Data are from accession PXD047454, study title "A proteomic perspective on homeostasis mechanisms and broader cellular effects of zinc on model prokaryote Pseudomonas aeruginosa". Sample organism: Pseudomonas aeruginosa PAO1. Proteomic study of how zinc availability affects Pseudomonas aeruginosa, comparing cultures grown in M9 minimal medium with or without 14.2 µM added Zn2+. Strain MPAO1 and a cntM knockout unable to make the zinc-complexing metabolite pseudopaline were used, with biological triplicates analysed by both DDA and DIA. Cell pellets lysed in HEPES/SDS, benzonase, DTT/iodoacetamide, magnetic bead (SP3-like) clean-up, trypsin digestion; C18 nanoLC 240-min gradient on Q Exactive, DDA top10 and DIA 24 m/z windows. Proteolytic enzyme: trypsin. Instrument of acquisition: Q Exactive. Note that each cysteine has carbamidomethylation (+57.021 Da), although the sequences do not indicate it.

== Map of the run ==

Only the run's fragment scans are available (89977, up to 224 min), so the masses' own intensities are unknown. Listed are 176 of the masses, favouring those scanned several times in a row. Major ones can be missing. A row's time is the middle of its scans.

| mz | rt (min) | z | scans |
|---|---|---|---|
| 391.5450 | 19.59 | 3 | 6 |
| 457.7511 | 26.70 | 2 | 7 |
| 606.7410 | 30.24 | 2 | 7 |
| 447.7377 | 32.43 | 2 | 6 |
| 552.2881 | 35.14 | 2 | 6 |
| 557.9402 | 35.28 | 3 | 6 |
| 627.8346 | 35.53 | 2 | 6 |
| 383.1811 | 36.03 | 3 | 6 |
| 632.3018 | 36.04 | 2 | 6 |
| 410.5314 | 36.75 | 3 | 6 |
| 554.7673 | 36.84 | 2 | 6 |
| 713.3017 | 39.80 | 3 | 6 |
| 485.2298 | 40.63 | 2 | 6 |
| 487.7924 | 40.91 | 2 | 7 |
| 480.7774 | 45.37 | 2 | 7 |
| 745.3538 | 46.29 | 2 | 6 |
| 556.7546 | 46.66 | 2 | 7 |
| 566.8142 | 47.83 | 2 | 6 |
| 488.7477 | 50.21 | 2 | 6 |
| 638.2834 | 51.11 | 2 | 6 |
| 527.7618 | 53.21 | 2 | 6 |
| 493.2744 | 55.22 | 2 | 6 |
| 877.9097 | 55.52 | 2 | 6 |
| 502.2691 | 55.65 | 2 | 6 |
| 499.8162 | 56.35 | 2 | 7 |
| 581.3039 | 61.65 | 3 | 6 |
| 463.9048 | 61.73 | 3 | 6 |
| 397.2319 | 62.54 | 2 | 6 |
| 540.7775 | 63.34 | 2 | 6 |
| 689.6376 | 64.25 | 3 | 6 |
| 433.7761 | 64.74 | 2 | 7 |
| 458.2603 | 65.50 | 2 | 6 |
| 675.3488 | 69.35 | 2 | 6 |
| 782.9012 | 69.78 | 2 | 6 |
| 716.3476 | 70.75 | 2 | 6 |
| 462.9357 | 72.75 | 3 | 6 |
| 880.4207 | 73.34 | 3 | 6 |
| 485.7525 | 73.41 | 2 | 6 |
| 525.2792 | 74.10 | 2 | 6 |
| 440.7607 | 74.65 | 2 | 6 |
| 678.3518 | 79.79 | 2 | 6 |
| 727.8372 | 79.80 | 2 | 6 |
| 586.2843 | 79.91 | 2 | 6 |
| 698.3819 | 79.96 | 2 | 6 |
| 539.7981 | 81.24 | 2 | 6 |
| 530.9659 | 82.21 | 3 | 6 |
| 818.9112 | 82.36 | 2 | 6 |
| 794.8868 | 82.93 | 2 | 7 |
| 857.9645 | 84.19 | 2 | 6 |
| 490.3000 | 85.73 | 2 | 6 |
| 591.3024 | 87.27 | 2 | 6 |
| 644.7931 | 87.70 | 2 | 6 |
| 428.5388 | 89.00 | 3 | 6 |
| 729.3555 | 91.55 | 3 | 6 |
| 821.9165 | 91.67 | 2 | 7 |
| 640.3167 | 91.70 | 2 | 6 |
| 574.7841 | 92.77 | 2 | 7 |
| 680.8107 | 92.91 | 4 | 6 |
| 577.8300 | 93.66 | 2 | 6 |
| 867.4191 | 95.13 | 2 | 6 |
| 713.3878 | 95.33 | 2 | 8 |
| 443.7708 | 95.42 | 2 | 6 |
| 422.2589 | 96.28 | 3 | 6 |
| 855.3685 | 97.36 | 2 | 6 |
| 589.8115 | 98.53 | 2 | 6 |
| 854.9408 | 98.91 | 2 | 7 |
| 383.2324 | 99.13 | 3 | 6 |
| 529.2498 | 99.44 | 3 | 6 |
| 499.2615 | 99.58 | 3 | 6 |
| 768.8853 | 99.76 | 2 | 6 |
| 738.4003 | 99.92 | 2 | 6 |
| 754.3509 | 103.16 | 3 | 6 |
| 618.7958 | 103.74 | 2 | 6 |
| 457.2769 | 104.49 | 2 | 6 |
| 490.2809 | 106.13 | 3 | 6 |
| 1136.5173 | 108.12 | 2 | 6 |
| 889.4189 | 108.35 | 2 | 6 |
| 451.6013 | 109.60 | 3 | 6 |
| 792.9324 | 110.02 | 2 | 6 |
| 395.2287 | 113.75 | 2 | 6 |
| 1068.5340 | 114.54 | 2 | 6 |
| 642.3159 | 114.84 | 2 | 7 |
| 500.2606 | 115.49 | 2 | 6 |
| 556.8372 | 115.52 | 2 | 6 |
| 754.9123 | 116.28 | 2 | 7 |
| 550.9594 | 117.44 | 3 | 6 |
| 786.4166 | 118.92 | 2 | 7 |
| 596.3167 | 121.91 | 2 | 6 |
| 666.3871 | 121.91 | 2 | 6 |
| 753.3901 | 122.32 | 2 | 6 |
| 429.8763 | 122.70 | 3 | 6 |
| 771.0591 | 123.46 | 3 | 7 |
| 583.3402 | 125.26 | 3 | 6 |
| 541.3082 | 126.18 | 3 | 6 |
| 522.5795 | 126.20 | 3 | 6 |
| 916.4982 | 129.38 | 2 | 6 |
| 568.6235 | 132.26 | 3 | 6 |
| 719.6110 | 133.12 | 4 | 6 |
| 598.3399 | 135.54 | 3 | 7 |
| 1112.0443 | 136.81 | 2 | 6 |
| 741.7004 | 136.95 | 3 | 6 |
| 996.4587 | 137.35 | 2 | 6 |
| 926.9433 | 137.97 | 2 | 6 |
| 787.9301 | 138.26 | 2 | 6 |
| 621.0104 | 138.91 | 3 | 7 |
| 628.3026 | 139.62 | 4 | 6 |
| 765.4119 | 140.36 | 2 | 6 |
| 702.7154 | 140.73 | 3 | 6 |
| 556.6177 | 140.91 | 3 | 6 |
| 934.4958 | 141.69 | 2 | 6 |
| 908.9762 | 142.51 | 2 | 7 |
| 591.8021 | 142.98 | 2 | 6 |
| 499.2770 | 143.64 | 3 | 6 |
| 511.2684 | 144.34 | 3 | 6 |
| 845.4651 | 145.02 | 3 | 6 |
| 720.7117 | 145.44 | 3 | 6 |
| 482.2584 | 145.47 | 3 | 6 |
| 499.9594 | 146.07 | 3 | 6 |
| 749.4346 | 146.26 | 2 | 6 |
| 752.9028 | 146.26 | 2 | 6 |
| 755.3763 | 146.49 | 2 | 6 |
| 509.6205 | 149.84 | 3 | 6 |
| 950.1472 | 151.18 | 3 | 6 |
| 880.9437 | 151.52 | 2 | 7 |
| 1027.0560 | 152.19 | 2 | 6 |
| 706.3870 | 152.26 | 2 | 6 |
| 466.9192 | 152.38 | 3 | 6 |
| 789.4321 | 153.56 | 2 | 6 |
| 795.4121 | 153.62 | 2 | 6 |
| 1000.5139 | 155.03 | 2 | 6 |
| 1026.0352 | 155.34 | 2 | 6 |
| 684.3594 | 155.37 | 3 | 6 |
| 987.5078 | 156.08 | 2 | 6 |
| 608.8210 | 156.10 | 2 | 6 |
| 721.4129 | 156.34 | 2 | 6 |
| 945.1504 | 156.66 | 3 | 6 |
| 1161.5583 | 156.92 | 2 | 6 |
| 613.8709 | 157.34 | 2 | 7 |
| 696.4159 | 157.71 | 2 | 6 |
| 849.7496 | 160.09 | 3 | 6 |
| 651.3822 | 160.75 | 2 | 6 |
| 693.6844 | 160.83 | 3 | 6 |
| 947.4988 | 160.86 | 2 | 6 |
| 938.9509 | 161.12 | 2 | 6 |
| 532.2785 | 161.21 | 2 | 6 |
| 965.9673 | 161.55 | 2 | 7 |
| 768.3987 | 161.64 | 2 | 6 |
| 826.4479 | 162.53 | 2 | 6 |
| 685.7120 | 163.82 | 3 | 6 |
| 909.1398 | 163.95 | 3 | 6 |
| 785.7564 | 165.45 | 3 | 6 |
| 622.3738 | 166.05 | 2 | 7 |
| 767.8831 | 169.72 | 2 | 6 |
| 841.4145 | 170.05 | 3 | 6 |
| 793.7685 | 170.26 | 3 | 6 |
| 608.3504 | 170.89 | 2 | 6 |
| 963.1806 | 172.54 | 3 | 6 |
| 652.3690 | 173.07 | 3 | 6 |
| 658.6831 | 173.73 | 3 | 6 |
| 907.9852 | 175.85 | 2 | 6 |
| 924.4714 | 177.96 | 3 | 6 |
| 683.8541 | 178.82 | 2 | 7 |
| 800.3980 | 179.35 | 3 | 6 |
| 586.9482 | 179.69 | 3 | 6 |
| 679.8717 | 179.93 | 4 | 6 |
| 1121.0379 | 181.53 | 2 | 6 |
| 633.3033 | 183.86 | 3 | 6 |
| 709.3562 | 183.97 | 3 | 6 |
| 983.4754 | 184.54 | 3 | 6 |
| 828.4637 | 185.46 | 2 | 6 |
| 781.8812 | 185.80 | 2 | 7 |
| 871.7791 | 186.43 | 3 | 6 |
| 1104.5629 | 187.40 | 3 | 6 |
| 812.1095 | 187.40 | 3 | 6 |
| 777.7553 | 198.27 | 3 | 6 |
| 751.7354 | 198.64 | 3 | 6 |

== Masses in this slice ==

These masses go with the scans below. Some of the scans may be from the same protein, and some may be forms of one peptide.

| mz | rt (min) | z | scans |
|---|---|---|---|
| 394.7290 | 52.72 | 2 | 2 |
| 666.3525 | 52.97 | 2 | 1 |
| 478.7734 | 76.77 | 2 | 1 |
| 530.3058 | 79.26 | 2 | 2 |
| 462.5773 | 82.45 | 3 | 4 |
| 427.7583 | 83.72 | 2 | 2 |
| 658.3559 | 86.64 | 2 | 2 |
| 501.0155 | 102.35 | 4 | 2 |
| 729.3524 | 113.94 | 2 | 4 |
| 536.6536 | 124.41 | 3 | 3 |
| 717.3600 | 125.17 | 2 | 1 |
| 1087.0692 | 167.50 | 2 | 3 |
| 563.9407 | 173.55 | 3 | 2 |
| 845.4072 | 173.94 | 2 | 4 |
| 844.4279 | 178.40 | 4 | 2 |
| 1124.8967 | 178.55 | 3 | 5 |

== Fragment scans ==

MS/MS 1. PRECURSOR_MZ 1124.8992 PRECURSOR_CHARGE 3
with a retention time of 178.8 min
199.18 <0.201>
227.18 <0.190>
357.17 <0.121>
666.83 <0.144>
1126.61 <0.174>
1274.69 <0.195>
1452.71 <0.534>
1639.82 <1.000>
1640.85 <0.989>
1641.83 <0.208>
Fragment assignments: 199.18 is a2+, 227.18 is b2+, 1126.61 is y10+, 1639.82 is y15+
Suggested sequence: LLDQPGATVAELCEHVPGPDFPTEAEIITPR
P(correct): 60%
Protein: DNA topoisomerase 4 subunit A (parC, Q9HUK1), if the peptide is right

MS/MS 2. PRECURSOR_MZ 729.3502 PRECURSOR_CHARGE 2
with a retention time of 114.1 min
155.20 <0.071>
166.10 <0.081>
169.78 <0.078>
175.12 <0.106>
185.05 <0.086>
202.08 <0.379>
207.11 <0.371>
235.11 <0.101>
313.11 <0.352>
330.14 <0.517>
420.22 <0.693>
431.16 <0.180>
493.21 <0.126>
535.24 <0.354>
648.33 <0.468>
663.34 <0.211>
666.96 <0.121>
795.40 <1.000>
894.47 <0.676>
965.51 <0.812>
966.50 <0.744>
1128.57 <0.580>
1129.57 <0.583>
Fragment assignments: 175.12 is y1+, 185.05 is b2-NH3+, 202.08 is b2+, 207.11 is internal YA-CO, 235.11 is internal YA, 313.11 is b3-NH3+, 330.14 is b3+, 420.22 is y4+, 493.21 is b4+, 535.24 is y5+, 648.33 is y6+, 795.40 is y7+, 894.47 is y8+, 965.51 is y9+, 1128.57 is y10+, 1129.57 is y10+ iso1
Suggested sequence: SNQYAVFIDSTGR
P(correct): 90%
Protein: DNA topoisomerase 4 subunit A (parC, Q9HUK1)

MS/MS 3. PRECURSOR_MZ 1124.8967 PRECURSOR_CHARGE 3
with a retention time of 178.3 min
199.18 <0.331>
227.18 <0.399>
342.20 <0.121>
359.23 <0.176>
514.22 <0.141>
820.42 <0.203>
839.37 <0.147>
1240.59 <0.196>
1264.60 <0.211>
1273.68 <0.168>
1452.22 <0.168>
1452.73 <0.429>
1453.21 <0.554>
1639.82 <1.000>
Fragment assignments: 199.18 is a2+, 227.18 is b2+, 342.20 is b3+, 820.42 is y15++, 1273.68 is y11+, 1452.22 is y27++, 1452.73 is y27++ iso1, 1639.82 is y15+
Suggested sequence: LLDQPGATVAELCEHVPGPDFPTEAEIITPR
P(correct): 60%
Protein: DNA topoisomerase 4 subunit A (parC, Q9HUK1), if the peptide is right

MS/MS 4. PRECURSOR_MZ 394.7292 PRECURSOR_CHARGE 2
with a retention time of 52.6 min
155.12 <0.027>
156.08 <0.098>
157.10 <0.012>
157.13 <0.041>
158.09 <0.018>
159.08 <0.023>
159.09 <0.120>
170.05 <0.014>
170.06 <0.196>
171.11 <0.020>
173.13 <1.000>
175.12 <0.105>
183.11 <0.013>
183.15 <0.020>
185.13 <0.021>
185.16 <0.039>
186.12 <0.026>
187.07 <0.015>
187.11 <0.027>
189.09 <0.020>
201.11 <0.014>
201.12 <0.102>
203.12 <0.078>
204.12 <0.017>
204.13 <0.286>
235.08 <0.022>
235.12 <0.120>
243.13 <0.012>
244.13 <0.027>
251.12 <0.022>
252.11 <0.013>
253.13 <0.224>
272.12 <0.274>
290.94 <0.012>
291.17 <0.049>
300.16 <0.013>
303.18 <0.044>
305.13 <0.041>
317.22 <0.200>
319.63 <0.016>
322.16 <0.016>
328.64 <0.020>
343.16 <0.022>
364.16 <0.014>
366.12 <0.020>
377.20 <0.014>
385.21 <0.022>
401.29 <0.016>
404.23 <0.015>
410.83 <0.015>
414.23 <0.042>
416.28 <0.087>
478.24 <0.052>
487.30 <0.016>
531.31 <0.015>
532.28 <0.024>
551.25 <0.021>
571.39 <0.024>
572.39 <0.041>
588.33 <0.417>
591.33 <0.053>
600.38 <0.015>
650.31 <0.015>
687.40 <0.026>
Fragment assignments: 157.10 is internal VG, 171.11 is internal LG, 173.13 is a2+, 183.11 is b2-H2O+, 186.12 is y2-H2O+, 187.11 is y2-NH3+, 201.12 is b2+, 204.13 is y2+, 272.12 is internal VGD, 317.22 is y3+, 385.21 is internal GDVL, 416.28 is y4+, 531.31 is y5+, 588.33 is y6+, 687.40 is y7+
Suggested sequence: TVGDVLGK
P(correct): 99%
Protein: DNA topoisomerase 4 subunit A (parC, Q9HUK1)

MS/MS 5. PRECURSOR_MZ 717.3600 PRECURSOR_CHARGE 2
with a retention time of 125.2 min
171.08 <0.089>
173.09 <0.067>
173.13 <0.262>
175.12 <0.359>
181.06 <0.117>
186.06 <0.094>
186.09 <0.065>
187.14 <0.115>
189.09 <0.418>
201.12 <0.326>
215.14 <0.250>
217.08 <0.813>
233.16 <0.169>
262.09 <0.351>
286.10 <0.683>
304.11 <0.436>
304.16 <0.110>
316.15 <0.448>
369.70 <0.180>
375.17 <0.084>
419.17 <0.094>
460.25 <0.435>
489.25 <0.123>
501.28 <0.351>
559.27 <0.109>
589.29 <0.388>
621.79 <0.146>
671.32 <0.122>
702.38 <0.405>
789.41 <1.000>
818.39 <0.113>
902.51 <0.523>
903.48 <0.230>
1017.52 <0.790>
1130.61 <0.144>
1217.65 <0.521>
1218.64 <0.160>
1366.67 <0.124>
Fragment assignments: 173.13 is internal SL-CO, 175.12 is y1+, 189.09 is a2+, 201.12 is internal SL, 217.08 is b2+, 286.10 is b3-H2O+, 304.11 is b3+, 304.16 is y2+, 316.15 is internal SLD, 460.25 is y4+, 589.29 is y5+, 702.38 is y6+, 789.41 is y7+, 1017.52 is y9+
Suggested sequence: SESLDLSLEGVER
P(correct): 99%
Protein: DNA topoisomerase 4 subunit A (parC, Q9HUK1)

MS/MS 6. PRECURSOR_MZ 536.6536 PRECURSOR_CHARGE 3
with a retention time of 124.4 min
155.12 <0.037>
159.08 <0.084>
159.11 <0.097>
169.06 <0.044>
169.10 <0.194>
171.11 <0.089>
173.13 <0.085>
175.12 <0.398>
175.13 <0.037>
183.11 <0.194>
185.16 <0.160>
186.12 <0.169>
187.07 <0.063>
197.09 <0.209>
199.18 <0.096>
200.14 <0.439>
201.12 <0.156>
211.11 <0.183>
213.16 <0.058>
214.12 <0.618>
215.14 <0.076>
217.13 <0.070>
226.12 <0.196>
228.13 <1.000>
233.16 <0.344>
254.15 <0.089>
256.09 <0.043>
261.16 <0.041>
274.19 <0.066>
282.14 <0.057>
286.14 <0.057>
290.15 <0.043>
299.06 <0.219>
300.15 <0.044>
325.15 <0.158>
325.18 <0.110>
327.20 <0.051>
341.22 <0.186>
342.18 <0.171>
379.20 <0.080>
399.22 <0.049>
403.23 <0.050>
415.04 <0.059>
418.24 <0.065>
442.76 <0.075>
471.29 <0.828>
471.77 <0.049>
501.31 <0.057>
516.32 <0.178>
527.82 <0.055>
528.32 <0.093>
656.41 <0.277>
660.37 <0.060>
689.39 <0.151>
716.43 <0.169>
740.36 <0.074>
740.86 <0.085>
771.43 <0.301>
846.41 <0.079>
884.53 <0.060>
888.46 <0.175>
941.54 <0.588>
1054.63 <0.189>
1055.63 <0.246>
Fragment assignments: 186.12 is a2+, 197.09 is b2-NH3+, 214.12 is b2+, 286.14 is internal GLD, 325.18 is internal PQV, 327.20 is b3+, 341.22 is internal LNI, 342.18 is internal NLN, 399.22 is internal IGLD, 442.76 is y8++, 471.29 is y4+, 527.82 is y10++, 656.41 is y6+, 689.39 is y13-NH3++, 771.43 is y7+, 884.53 is y8+, 941.54 is y9+, 1054.63 is y10+, 1055.63 is y10+ iso1
Suggested sequence: VNLNIIGLDGKPQVK
P(correct): 99%
Protein: DNA topoisomerase 4 subunit A (parC, Q9HUK1)

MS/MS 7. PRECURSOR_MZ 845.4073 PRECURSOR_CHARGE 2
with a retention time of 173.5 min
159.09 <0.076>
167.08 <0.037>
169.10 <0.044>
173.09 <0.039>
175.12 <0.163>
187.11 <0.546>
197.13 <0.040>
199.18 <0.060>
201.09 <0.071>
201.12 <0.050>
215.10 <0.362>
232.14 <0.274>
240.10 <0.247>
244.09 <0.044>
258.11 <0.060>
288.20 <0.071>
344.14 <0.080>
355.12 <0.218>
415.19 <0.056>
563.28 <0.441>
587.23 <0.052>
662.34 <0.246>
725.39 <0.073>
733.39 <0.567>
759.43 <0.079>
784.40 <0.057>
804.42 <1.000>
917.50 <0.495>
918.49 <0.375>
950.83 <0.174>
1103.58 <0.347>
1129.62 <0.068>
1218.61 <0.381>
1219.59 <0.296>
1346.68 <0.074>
Fragment assignments: 159.09 is imm. W, 175.12 is y1+, 187.11 is a2+, 201.12 is internal VT, 215.10 is b2+, 232.14 is y2+, 240.10 is internal EQ-H2O, 244.09 is internal QD, 258.11 is internal EQ, 344.14 is b3+, 563.28 is y5+, 587.23 is b5+, 662.34 is y6+, 733.39 is y7+, 804.42 is y8+, 917.50 is y9+, 1103.58 is y10+, 1218.61 is y11+
Suggested sequence: DVEQDWLAAVTTEGR
P(correct): 99%
Protein: DNA topoisomerase 4 subunit A (parC, Q9HUK1)

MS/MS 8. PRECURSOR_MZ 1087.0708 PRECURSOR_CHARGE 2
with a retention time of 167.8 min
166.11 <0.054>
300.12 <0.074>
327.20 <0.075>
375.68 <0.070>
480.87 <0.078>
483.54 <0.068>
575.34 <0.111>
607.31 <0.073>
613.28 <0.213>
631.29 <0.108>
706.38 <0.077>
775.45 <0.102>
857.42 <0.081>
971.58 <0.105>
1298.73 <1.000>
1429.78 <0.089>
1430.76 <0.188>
Fragment assignments: 575.34 is y5+, 613.28 is b6-H2O+, 631.29 is b6+, 706.38 is y13-H2O++, 775.45 is y7+, 857.42 is b8-H2O+, 971.58 is y9+, 1298.73 is y12+, 1429.78 is y13+
Suggested sequence: ALSETELMPTEPVTVVLSEK
P(correct): 90%
Protein: DNA topoisomerase 4 subunit A (parC, Q9HUK1)

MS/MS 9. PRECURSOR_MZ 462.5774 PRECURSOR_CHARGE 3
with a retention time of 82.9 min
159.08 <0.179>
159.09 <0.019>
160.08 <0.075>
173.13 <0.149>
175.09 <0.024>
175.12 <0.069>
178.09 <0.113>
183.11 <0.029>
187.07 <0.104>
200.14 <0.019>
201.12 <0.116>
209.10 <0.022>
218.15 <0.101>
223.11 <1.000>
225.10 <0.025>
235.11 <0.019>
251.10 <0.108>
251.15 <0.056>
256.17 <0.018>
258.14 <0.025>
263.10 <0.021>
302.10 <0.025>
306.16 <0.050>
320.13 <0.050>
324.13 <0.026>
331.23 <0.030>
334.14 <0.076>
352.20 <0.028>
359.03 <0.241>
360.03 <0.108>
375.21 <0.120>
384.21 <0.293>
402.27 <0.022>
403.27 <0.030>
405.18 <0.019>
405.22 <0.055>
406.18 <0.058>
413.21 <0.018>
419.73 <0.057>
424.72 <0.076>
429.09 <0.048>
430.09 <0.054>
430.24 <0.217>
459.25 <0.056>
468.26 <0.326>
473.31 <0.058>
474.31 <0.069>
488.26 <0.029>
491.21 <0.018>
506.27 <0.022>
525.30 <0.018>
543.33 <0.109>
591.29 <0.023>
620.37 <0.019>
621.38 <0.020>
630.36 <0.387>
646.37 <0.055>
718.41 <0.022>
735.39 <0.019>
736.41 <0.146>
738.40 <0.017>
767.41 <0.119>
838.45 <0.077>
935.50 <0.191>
Fragment assignments: 159.08 is internal SA, 173.13 is internal SL-CO, 175.12 is y1+, 183.11 is internal SL-H2O, 201.12 is internal SL, 209.10 is internal AH, 223.11 is a2+, 225.10 is internal HS, 251.10 is b2+, 306.16 is internal PAH, 320.13 is b3-H2O+, 375.21 is y7-H2O++, 384.21 is y7++, 413.21 is y4-NH3+, 419.73 is y8++, 430.24 is y4+, 459.25 is y9-H2O++, 468.26 is y9++, 506.27 is internal PAHSL, 543.33 is y5+, 630.36 is y6+, 767.41 is y7+, 838.45 is y8+, 935.50 is y9+
Suggested sequence: SYSLPAHSLPSAR
P(correct): 99%
Protein: DNA topoisomerase 4 subunit A (parC, Q9HUK1)
Apparently also in the isolation window: GEDFAALAK, 2+, precursor 461.24. Ions: 187.07 is b2+, 218.15 is y2+, 302.10 is b3+, 331.23 is y3+, 402.27 is y4+, 473.31 is y5+

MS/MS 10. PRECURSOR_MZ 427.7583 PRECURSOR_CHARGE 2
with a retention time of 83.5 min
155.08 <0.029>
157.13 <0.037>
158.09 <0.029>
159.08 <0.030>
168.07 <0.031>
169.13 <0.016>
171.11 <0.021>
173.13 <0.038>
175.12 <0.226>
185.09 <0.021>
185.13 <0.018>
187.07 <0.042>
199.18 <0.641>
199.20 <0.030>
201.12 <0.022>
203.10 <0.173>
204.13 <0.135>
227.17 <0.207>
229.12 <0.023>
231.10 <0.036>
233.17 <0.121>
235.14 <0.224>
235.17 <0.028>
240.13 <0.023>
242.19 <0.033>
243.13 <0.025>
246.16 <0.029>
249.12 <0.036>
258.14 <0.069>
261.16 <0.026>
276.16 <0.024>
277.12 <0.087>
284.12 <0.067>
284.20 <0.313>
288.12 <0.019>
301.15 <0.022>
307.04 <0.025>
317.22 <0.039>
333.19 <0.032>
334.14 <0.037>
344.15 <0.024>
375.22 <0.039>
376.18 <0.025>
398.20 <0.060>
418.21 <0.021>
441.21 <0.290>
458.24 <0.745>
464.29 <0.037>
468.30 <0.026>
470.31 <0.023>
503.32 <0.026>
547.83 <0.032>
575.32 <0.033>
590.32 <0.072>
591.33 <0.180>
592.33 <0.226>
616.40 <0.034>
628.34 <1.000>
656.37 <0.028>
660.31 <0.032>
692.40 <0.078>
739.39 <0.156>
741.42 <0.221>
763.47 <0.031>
Fragment assignments: 155.08 is internal PG, 158.09 is y1-NH3+, 159.08 is internal GE-CO, 171.11 is internal IG, 175.12 is y1+, 187.07 is internal GE, 199.18 is a2+, 227.17 is b2+, 284.12 is internal PGE, 284.20 is b3+, 344.15 is y3-NH3+, 441.21 is y4-NH3+, 458.24 is y4+, 628.34 is y6+, 741.42 is y7+
Suggested sequence: IIGIPGER
P(correct): 95%
Protein: DNA topoisomerase 4 subunit A (parC, Q9HUK1)

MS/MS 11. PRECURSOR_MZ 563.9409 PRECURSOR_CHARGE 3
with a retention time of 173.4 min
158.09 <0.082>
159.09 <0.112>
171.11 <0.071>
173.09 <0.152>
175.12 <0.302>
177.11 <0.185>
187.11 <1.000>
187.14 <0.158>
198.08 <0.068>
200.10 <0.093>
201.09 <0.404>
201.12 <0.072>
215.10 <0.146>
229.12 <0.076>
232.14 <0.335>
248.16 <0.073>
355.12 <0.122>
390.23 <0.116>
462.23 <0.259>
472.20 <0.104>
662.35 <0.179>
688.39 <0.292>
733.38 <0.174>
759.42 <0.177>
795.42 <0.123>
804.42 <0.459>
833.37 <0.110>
The same neutral mass as scan 7, in a different charge state and at about the same time. Shared peaks include that scan's b2+, y1+, y2+, y6+, y7+ and y8+.
Fragment assignments: 158.09 is y1-NH3+, 159.09 is imm. W, 171.11 is internal AV, 175.12 is y1+, 187.11 is a2+, 201.12 is internal VT, 215.10 is b2+, 229.12 is internal VE, 232.14 is y2+, 462.23 is y4+, 472.20 is b4+, 662.35 is y6+, 733.38 is y7+, 804.42 is y8+
Suggested sequence: DVEQDWLAAVTTEGR
P(correct): 99%
Protein: DNA topoisomerase 4 subunit A (parC, Q9HUK1)

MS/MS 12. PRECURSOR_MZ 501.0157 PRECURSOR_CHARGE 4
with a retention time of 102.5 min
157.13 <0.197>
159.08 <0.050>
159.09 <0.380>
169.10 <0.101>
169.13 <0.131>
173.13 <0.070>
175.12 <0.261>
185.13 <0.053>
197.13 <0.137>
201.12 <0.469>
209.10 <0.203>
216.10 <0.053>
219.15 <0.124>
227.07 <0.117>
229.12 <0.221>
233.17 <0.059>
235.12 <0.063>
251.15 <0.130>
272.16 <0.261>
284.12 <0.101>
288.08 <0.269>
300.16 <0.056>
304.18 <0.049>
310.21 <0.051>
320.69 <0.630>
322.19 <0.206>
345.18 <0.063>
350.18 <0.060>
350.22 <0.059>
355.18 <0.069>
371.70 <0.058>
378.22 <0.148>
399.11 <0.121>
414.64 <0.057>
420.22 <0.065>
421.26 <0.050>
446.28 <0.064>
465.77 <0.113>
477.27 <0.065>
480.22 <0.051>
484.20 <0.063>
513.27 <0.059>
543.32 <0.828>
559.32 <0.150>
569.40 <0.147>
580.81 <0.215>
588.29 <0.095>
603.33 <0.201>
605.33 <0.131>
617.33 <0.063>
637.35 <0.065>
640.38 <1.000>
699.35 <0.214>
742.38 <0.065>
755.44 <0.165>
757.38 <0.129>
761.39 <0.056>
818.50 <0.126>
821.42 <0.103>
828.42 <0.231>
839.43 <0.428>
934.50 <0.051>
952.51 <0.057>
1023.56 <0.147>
Fragment assignments: 201.12 is a2+, 229.12 is b2+, 288.08 is internal DGD, 322.19 is internal IHA, 350.22 is internal VIH, 371.70 is y7++, 420.22 is y8++, 421.26 is internal VIHA, 477.27 is y5+, 580.81 is y11++, 588.29 is y6-NH3+, 605.33 is y6+, 637.35 is y12++, 742.38 is y7+, 821.42 is y8-H2O+, 839.43 is y8+, 934.50 is y9-H2O+, 952.51 is y9+, 1023.56 is y10+
Suggested sequence: VEDGDIVIHALPHQVSGSK
P(correct): 99%
Protein: DNA topoisomerase 4 subunit A (parC, Q9HUK1)

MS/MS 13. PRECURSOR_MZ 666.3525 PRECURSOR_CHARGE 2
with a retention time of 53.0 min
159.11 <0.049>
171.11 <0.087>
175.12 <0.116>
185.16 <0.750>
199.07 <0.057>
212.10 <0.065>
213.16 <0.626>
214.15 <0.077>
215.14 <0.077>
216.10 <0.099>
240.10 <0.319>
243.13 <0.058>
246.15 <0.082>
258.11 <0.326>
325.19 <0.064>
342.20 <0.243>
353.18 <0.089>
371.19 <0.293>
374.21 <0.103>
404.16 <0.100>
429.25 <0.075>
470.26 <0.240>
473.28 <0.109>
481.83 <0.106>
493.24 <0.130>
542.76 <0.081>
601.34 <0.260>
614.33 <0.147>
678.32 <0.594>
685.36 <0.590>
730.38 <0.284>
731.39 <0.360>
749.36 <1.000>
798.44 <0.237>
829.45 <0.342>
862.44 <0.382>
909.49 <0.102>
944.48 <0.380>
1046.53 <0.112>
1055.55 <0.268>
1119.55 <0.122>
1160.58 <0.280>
Fragment assignments: 185.16 is a2+, 213.16 is b2+, 215.14 is internal LE-CO, 240.10 is internal EQ-H2O, 243.13 is internal LE, 258.11 is internal EQ, 342.20 is b3+, 353.18 is internal LEQ-H2O, 371.19 is internal LEQ, 404.16 is internal QM(ox)Q, 429.25 is y4-CH4SO+, 470.26 is b4+, 493.24 is y4+, 614.33 is y6-CH4SO+, 678.32 is y6+, 685.36 is y7-CH4SO+, 749.36 is y7+, 798.44 is y8-CH4SO+, 862.44 is y8+, 1055.55 is y10-CH4SO+, 1119.55 is y10+
Suggested sequence: VLEQIAGQM(ox)QAK
P(correct): 99%
Protein: DNA topoisomerase 4 subunit A (parC, Q9HUK1)
Apparently also in the isolation window: AVNTDVEQVQAR, 2+, precursor 665.34. Ions: 171.11 is b2+, 175.12 is y1+, 246.15 is y2+, 374.21 is y3+, 473.28 is y4+, 601.34 is y5+, 730.38 is y6+, 829.45 is y7+, 944.48 is y8+

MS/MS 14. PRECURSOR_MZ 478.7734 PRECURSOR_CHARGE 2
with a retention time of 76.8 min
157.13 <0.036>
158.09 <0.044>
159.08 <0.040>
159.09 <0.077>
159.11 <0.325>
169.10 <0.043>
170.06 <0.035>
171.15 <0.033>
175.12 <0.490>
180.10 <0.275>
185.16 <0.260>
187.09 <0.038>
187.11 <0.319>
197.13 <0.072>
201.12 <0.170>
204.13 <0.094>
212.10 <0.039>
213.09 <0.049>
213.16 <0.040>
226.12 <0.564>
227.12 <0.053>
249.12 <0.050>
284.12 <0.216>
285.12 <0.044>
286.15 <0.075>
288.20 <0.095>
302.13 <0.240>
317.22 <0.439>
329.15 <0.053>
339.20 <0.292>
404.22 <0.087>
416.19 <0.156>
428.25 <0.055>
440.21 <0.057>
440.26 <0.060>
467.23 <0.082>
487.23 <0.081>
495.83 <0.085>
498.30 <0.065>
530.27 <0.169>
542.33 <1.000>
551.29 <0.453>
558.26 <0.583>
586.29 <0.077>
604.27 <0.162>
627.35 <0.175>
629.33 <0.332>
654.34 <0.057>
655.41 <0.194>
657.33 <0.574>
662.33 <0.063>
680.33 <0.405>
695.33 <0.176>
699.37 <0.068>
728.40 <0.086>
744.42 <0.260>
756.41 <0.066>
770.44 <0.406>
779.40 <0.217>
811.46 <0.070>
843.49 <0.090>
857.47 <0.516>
Fragment assignments: 159.11 is a2+, 169.10 is b2-H2O+, 187.11 is b2+, 204.13 is y2+, 284.12 is b3-H2O+, 302.13 is b3+, 317.22 is y3+, 339.20 is internal LPQ, 542.33 is y5+, 655.41 is y6+, 770.44 is y7+, 857.47 is y8+
Suggested sequence: VSDLPQLGK
P(correct): 99%
Protein: DNA topoisomerase 4 subunit A (parC, Q9HUK1)

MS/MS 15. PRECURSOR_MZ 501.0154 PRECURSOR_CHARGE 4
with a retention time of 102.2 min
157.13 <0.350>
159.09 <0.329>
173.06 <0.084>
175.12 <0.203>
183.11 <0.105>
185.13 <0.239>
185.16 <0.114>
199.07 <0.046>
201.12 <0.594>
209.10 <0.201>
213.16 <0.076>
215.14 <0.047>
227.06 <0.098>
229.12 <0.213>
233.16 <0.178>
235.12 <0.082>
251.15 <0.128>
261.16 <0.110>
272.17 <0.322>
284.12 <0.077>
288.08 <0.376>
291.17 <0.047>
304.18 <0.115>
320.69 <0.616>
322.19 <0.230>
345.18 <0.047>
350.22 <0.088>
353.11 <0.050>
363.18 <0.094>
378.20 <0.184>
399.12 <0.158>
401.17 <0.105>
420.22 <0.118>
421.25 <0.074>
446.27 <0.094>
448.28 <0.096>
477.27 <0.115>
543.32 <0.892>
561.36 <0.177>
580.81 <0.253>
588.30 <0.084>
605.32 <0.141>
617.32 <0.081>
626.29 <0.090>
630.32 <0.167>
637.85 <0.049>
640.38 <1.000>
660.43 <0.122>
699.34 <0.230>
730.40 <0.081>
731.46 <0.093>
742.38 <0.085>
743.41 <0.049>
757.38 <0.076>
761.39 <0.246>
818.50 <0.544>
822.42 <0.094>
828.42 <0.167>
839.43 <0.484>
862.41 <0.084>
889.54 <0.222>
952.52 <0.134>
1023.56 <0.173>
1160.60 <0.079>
The same precursor as scan 12 and at about the same time. The peaks in common include that scan's y5+, y6+, y7+, y8+, y8++, y9+, y10+ and y11++.
Fragment assignments: 201.12 is a2+, 229.12 is b2+, 288.08 is internal DGD, 291.17 is y3+, 322.19 is internal IHA, 350.22 is internal VIH, 363.18 is y7-NH3++, 378.20 is y4+, 401.17 is b4+, 420.22 is y8++, 421.25 is internal VIHA, 477.27 is y5+, 580.81 is y11++, 588.30 is y6-NH3+, 605.32 is y6+, 742.38 is y7+, 822.42 is y8-NH3+, 839.43 is y8+, 952.52 is y9+, 1023.56 is y10+, 1160.60 is y11+
Suggested sequence: VEDGDIVIHALPHQVSGSK
P(correct): 99%
Protein: DNA topoisomerase 4 subunit A (parC, Q9HUK1)
Apparently also in the isolation window: LASAVLSTLK, 2+, precursor 501.81. Ions: 185.13 is b2+, 448.28 is y4+, 561.36 is y5+, 660.43 is y6+, 818.50 is y8+, 889.54 is y9+

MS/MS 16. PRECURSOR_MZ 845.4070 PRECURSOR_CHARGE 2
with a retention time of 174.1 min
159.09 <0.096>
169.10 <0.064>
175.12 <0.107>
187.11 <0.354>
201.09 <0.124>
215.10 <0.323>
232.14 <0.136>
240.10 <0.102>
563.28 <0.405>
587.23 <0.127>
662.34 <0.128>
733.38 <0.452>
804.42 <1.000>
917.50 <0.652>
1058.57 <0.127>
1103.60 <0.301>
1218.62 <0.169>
The same precursor as scan 7. The peaks in common include scan 7's y2+, y5+, y6+, y7+, y8+, y9+, y10+ and y11+.
Fragment assignments: 159.09 is imm. W, 175.12 is y1+, 187.11 is a2+, 215.10 is b2+, 232.14 is y2+, 563.28 is y5+, 587.23 is b5+, 662.34 is y6+, 733.38 is y7+, 804.42 is y8+, 917.50 is y9+, 1103.60 is y10+, 1218.62 is y11+
Suggested sequence: DVEQDWLAAVTTEGR
P(correct): 99%
Protein: DNA topoisomerase 4 subunit A (parC, Q9HUK1)

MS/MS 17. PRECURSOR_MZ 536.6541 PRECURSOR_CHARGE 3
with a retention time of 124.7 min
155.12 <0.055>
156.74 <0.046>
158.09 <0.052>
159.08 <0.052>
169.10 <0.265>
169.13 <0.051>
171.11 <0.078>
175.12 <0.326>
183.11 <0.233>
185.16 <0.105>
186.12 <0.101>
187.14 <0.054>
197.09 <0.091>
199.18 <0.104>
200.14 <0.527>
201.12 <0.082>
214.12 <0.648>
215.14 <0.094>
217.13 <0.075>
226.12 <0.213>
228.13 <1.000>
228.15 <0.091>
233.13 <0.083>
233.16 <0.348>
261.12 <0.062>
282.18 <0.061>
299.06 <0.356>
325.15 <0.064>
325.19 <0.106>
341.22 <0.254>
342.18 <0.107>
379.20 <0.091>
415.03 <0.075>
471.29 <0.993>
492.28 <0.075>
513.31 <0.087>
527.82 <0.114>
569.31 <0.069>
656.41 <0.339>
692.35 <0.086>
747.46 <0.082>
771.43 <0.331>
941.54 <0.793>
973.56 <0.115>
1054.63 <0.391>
Same precursor as scan 6 and at about the same time. Recurring here: that scan's b2+, y4+, y6+, y7+, y9+, y10+ and y10++.
Fragment assignments: 171.11 is internal IG, 186.12 is a2+, 197.09 is b2-NH3+, 200.14 is internal NL-CO, 214.12 is b2+, 226.12 is internal PQ, 228.13 is internal NL, 325.19 is internal PQV, 341.22 is internal LNI, 342.18 is internal NLN, 471.29 is y4+, 527.82 is y10++, 656.41 is y6+, 771.43 is y7+, 941.54 is y9+, 1054.63 is y10+
Suggested sequence: VNLNIIGLDGKPQVK
P(correct): 90%
Protein: DNA topoisomerase 4 subunit A (parC, Q9HUK1)

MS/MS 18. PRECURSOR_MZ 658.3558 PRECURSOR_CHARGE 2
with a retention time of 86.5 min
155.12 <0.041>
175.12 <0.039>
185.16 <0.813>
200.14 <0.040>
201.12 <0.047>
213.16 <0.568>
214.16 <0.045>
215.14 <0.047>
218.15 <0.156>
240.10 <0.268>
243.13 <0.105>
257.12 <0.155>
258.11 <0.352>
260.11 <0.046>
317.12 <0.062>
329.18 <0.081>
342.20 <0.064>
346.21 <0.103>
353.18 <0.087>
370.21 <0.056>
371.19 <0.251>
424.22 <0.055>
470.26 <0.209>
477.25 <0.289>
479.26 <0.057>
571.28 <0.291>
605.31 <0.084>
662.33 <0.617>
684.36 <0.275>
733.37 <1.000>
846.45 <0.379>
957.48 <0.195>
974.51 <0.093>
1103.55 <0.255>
Against scan 13, this peptide measures about 15.99 Da lighter. Shared peaks include scan 13's b2+, b3+ and b4+. Moved by the same mass: scan 13's y4+ to 477.25, y6+ to 662.33, y7+ to 733.37, y8+ to 846.45, y10+ to 1103.55.
Fragment assignments: 185.16 is a2+, 200.14 is y2-H2O+, 201.12 is y2-NH3+, 213.16 is b2+, 215.14 is internal LE-CO, 218.15 is y2+, 240.10 is internal EQ-H2O, 243.13 is internal LE, 257.12 is internal AGQ, 258.11 is internal EQ, 260.11 is internal QM, 329.18 is y3-NH3+, 342.20 is b3+, 346.21 is y3+, 353.18 is internal LEQ-H2O, 370.21 is internal QIAG, 371.19 is internal LEQ, 470.26 is b4+, 477.25 is y4+, 662.33 is y6+, 733.37 is y7+, 846.45 is y8+, 957.48 is y9-NH3+, 974.51 is y9+, 1103.55 is y10+
Suggested sequence: VLEQIAGQMQAK
P(correct): 99%
Protein: DNA topoisomerase 4 subunit A (parC, Q9HUK1)

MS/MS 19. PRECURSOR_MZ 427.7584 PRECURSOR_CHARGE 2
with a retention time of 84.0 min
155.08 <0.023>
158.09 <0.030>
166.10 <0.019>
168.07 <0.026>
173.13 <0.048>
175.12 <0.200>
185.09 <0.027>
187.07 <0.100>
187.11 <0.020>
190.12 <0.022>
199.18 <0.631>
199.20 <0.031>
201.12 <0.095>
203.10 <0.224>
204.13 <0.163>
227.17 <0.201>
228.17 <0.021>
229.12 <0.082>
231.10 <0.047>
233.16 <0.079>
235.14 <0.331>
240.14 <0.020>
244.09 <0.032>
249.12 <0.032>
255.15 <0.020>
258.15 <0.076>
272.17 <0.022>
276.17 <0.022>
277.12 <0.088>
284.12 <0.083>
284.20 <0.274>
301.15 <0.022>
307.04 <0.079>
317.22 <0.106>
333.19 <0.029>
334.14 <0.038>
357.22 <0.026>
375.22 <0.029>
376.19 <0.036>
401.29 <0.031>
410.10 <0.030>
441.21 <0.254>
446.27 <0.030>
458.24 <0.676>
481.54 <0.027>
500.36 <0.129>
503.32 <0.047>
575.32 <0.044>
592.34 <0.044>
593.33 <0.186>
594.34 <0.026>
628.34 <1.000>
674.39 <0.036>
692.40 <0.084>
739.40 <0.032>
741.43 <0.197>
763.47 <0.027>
Same precursor as scan 10 and at about the same time. Shared peaks include scan 10's b2+, b3+, y1+, y4+, y6+ and y7+.
Fragment assignments: 155.08 is internal PG, 158.09 is y1-NH3+, 175.12 is y1+, 187.07 is internal GE, 199.18 is a2+, 227.17 is b2+, 284.12 is internal PGE, 284.20 is b3+, 441.21 is y4-NH3+, 458.24 is y4+, 628.34 is y6+, 741.43 is y7+
Suggested sequence: IIGIPGER
P(correct): 95%
Protein: DNA topoisomerase 4 subunit A (parC, Q9HUK1)

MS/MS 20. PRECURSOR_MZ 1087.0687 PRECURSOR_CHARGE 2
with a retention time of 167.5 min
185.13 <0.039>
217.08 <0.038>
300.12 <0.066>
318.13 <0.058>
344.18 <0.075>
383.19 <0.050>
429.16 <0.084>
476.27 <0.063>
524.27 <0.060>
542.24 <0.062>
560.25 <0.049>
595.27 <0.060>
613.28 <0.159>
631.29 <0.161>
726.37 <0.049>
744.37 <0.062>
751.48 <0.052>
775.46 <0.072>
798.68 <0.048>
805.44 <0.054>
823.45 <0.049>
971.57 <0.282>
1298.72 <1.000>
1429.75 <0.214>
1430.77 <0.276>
Same precursor as scan 8 and at about the same time. The peaks in common include scan 8's b6+, y7+, y9+, y12+ and y13+.
Fragment assignments: 185.13 is b2+, 217.08 is internal SE, 300.12 is internal SET-H2O, 318.13 is internal SET, 344.18 is internal TEL, 383.19 is b4-H2O+, 476.27 is y4+, 524.27 is internal PTEPV, 613.28 is b6-H2O+, 631.29 is b6+, 726.37 is b7-H2O+, 775.46 is y7+, 971.57 is y9+, 1298.72 is y12+, 1429.75 is y13+, 1430.77 is y13+ iso1
Suggested sequence: ALSETELMPTEPVTVVLSEK
P(correct): 90%
Protein: DNA topoisomerase 4 subunit A (parC, Q9HUK1)

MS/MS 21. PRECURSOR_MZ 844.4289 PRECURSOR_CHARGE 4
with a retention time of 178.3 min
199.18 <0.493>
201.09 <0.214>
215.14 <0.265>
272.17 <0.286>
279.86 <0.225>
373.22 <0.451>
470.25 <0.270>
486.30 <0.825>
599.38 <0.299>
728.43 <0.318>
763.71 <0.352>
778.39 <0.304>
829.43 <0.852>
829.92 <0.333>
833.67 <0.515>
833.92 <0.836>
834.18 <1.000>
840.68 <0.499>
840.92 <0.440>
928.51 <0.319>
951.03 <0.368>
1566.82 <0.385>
Fragment assignments: 199.18 is a2+, 272.17 is y2+, 373.22 is y3+, 470.25 is b4+, 486.30 is y4+, 599.38 is y5+, 728.43 is y6+, 928.51 is y8+
Suggested sequence: LLDQPGATVAELCEHVPGPDFPTEAEIITPR as its M+2 isotope
P(correct): 60%
Protein: DNA topoisomerase 4 subunit A (parC, Q9HUK1), if the peptide is right

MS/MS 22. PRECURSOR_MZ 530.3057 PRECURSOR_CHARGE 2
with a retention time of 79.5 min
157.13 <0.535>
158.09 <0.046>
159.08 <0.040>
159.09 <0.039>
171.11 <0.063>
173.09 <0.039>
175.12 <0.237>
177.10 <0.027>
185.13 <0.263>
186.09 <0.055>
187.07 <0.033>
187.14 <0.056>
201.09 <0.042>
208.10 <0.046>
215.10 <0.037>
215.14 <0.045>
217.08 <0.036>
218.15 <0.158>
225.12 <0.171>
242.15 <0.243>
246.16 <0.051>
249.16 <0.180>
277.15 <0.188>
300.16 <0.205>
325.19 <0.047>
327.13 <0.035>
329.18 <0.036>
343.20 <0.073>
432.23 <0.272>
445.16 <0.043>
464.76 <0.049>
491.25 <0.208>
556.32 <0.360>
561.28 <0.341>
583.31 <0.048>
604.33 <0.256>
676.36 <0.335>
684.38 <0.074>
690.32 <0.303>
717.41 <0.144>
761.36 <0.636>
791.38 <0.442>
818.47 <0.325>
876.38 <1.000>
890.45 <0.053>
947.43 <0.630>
Fragment assignments: 218.15 is y2+, 225.12 is b2-NH3+, 242.15 is b2+, 325.19 is b3-H2O+, 329.18 is y3-H2O+, 343.20 is b3+, 464.76 is y9-H2O++, 491.25 is y5+, 604.33 is y6+, 717.41 is y7+, 818.47 is y8+
Suggested sequence: LQTLLGSEAK
P(correct): 99%
Protein: DNA topoisomerase 4 subunit A (parC, Q9HUK1)
Apparently also in the isolation window: LADAEEWAR, 2+, precursor 530.76. Ions: 175.12 is y1+, 185.13 is b2+, 246.16 is y2+, 300.16 is b3+, 432.23 is y3+, 561.28 is y4+, 690.32 is y5+, 761.36 is y6+, 876.38 is y7+, 947.43 is y8+

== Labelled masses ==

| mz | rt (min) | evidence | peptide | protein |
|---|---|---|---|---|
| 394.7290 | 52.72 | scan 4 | TVGDVLGK | parC |
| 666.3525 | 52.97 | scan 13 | VLEQIAGQM(ox)QAK | parC |
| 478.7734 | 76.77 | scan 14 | VSDLPQLGK | parC |
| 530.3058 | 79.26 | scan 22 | LQTLLGSEAK | parC |
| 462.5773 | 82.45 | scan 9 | SYSLPAHSLPSAR | parC |
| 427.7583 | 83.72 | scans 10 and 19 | IIGIPGER | parC |
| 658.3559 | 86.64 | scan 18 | VLEQIAGQMQAK | parC |
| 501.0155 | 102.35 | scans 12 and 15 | VEDGDIVIHALPHQVSGSK | parC |
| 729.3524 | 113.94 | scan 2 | SNQYAVFIDSTGR | parC |
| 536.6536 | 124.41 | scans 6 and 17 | VNLNIIGLDGKPQVK | parC |
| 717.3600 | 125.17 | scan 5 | SESLDLSLEGVER | parC |
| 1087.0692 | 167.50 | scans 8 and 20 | ALSETELMPTEPVTVVLSEK | parC |
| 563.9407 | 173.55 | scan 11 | DVEQDWLAAVTTEGR | parC |
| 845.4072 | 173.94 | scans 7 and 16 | DVEQDWLAAVTTEGR | parC |
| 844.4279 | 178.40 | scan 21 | LLDQPGATVAELCEHVPGPDFPTEAEIITPR as its M+2 isotope (uncertain) | parC, if the peptide is right |
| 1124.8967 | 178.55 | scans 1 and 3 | LLDQPGATVAELCEHVPGPDFPTEAEIITPR (uncertain) | parC, if the peptide is right |

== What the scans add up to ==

- Scans 2, 4, 5, 6, 7, 8, 9, 10, 11, 12, 13, 14, 15, 16, 17, 18, 19, 20 and 22: 12 peptides of DNA topoisomerase 4 subunit A (parC, Q9HUK1). These scans cover residues 2-14, 73-80, 254-284, 334-348, 454-463, 495-514, 546-571, 645-659, 665-673 and 679-686 of its 754 residues. Scans 1, 3 and 21 may belong here too.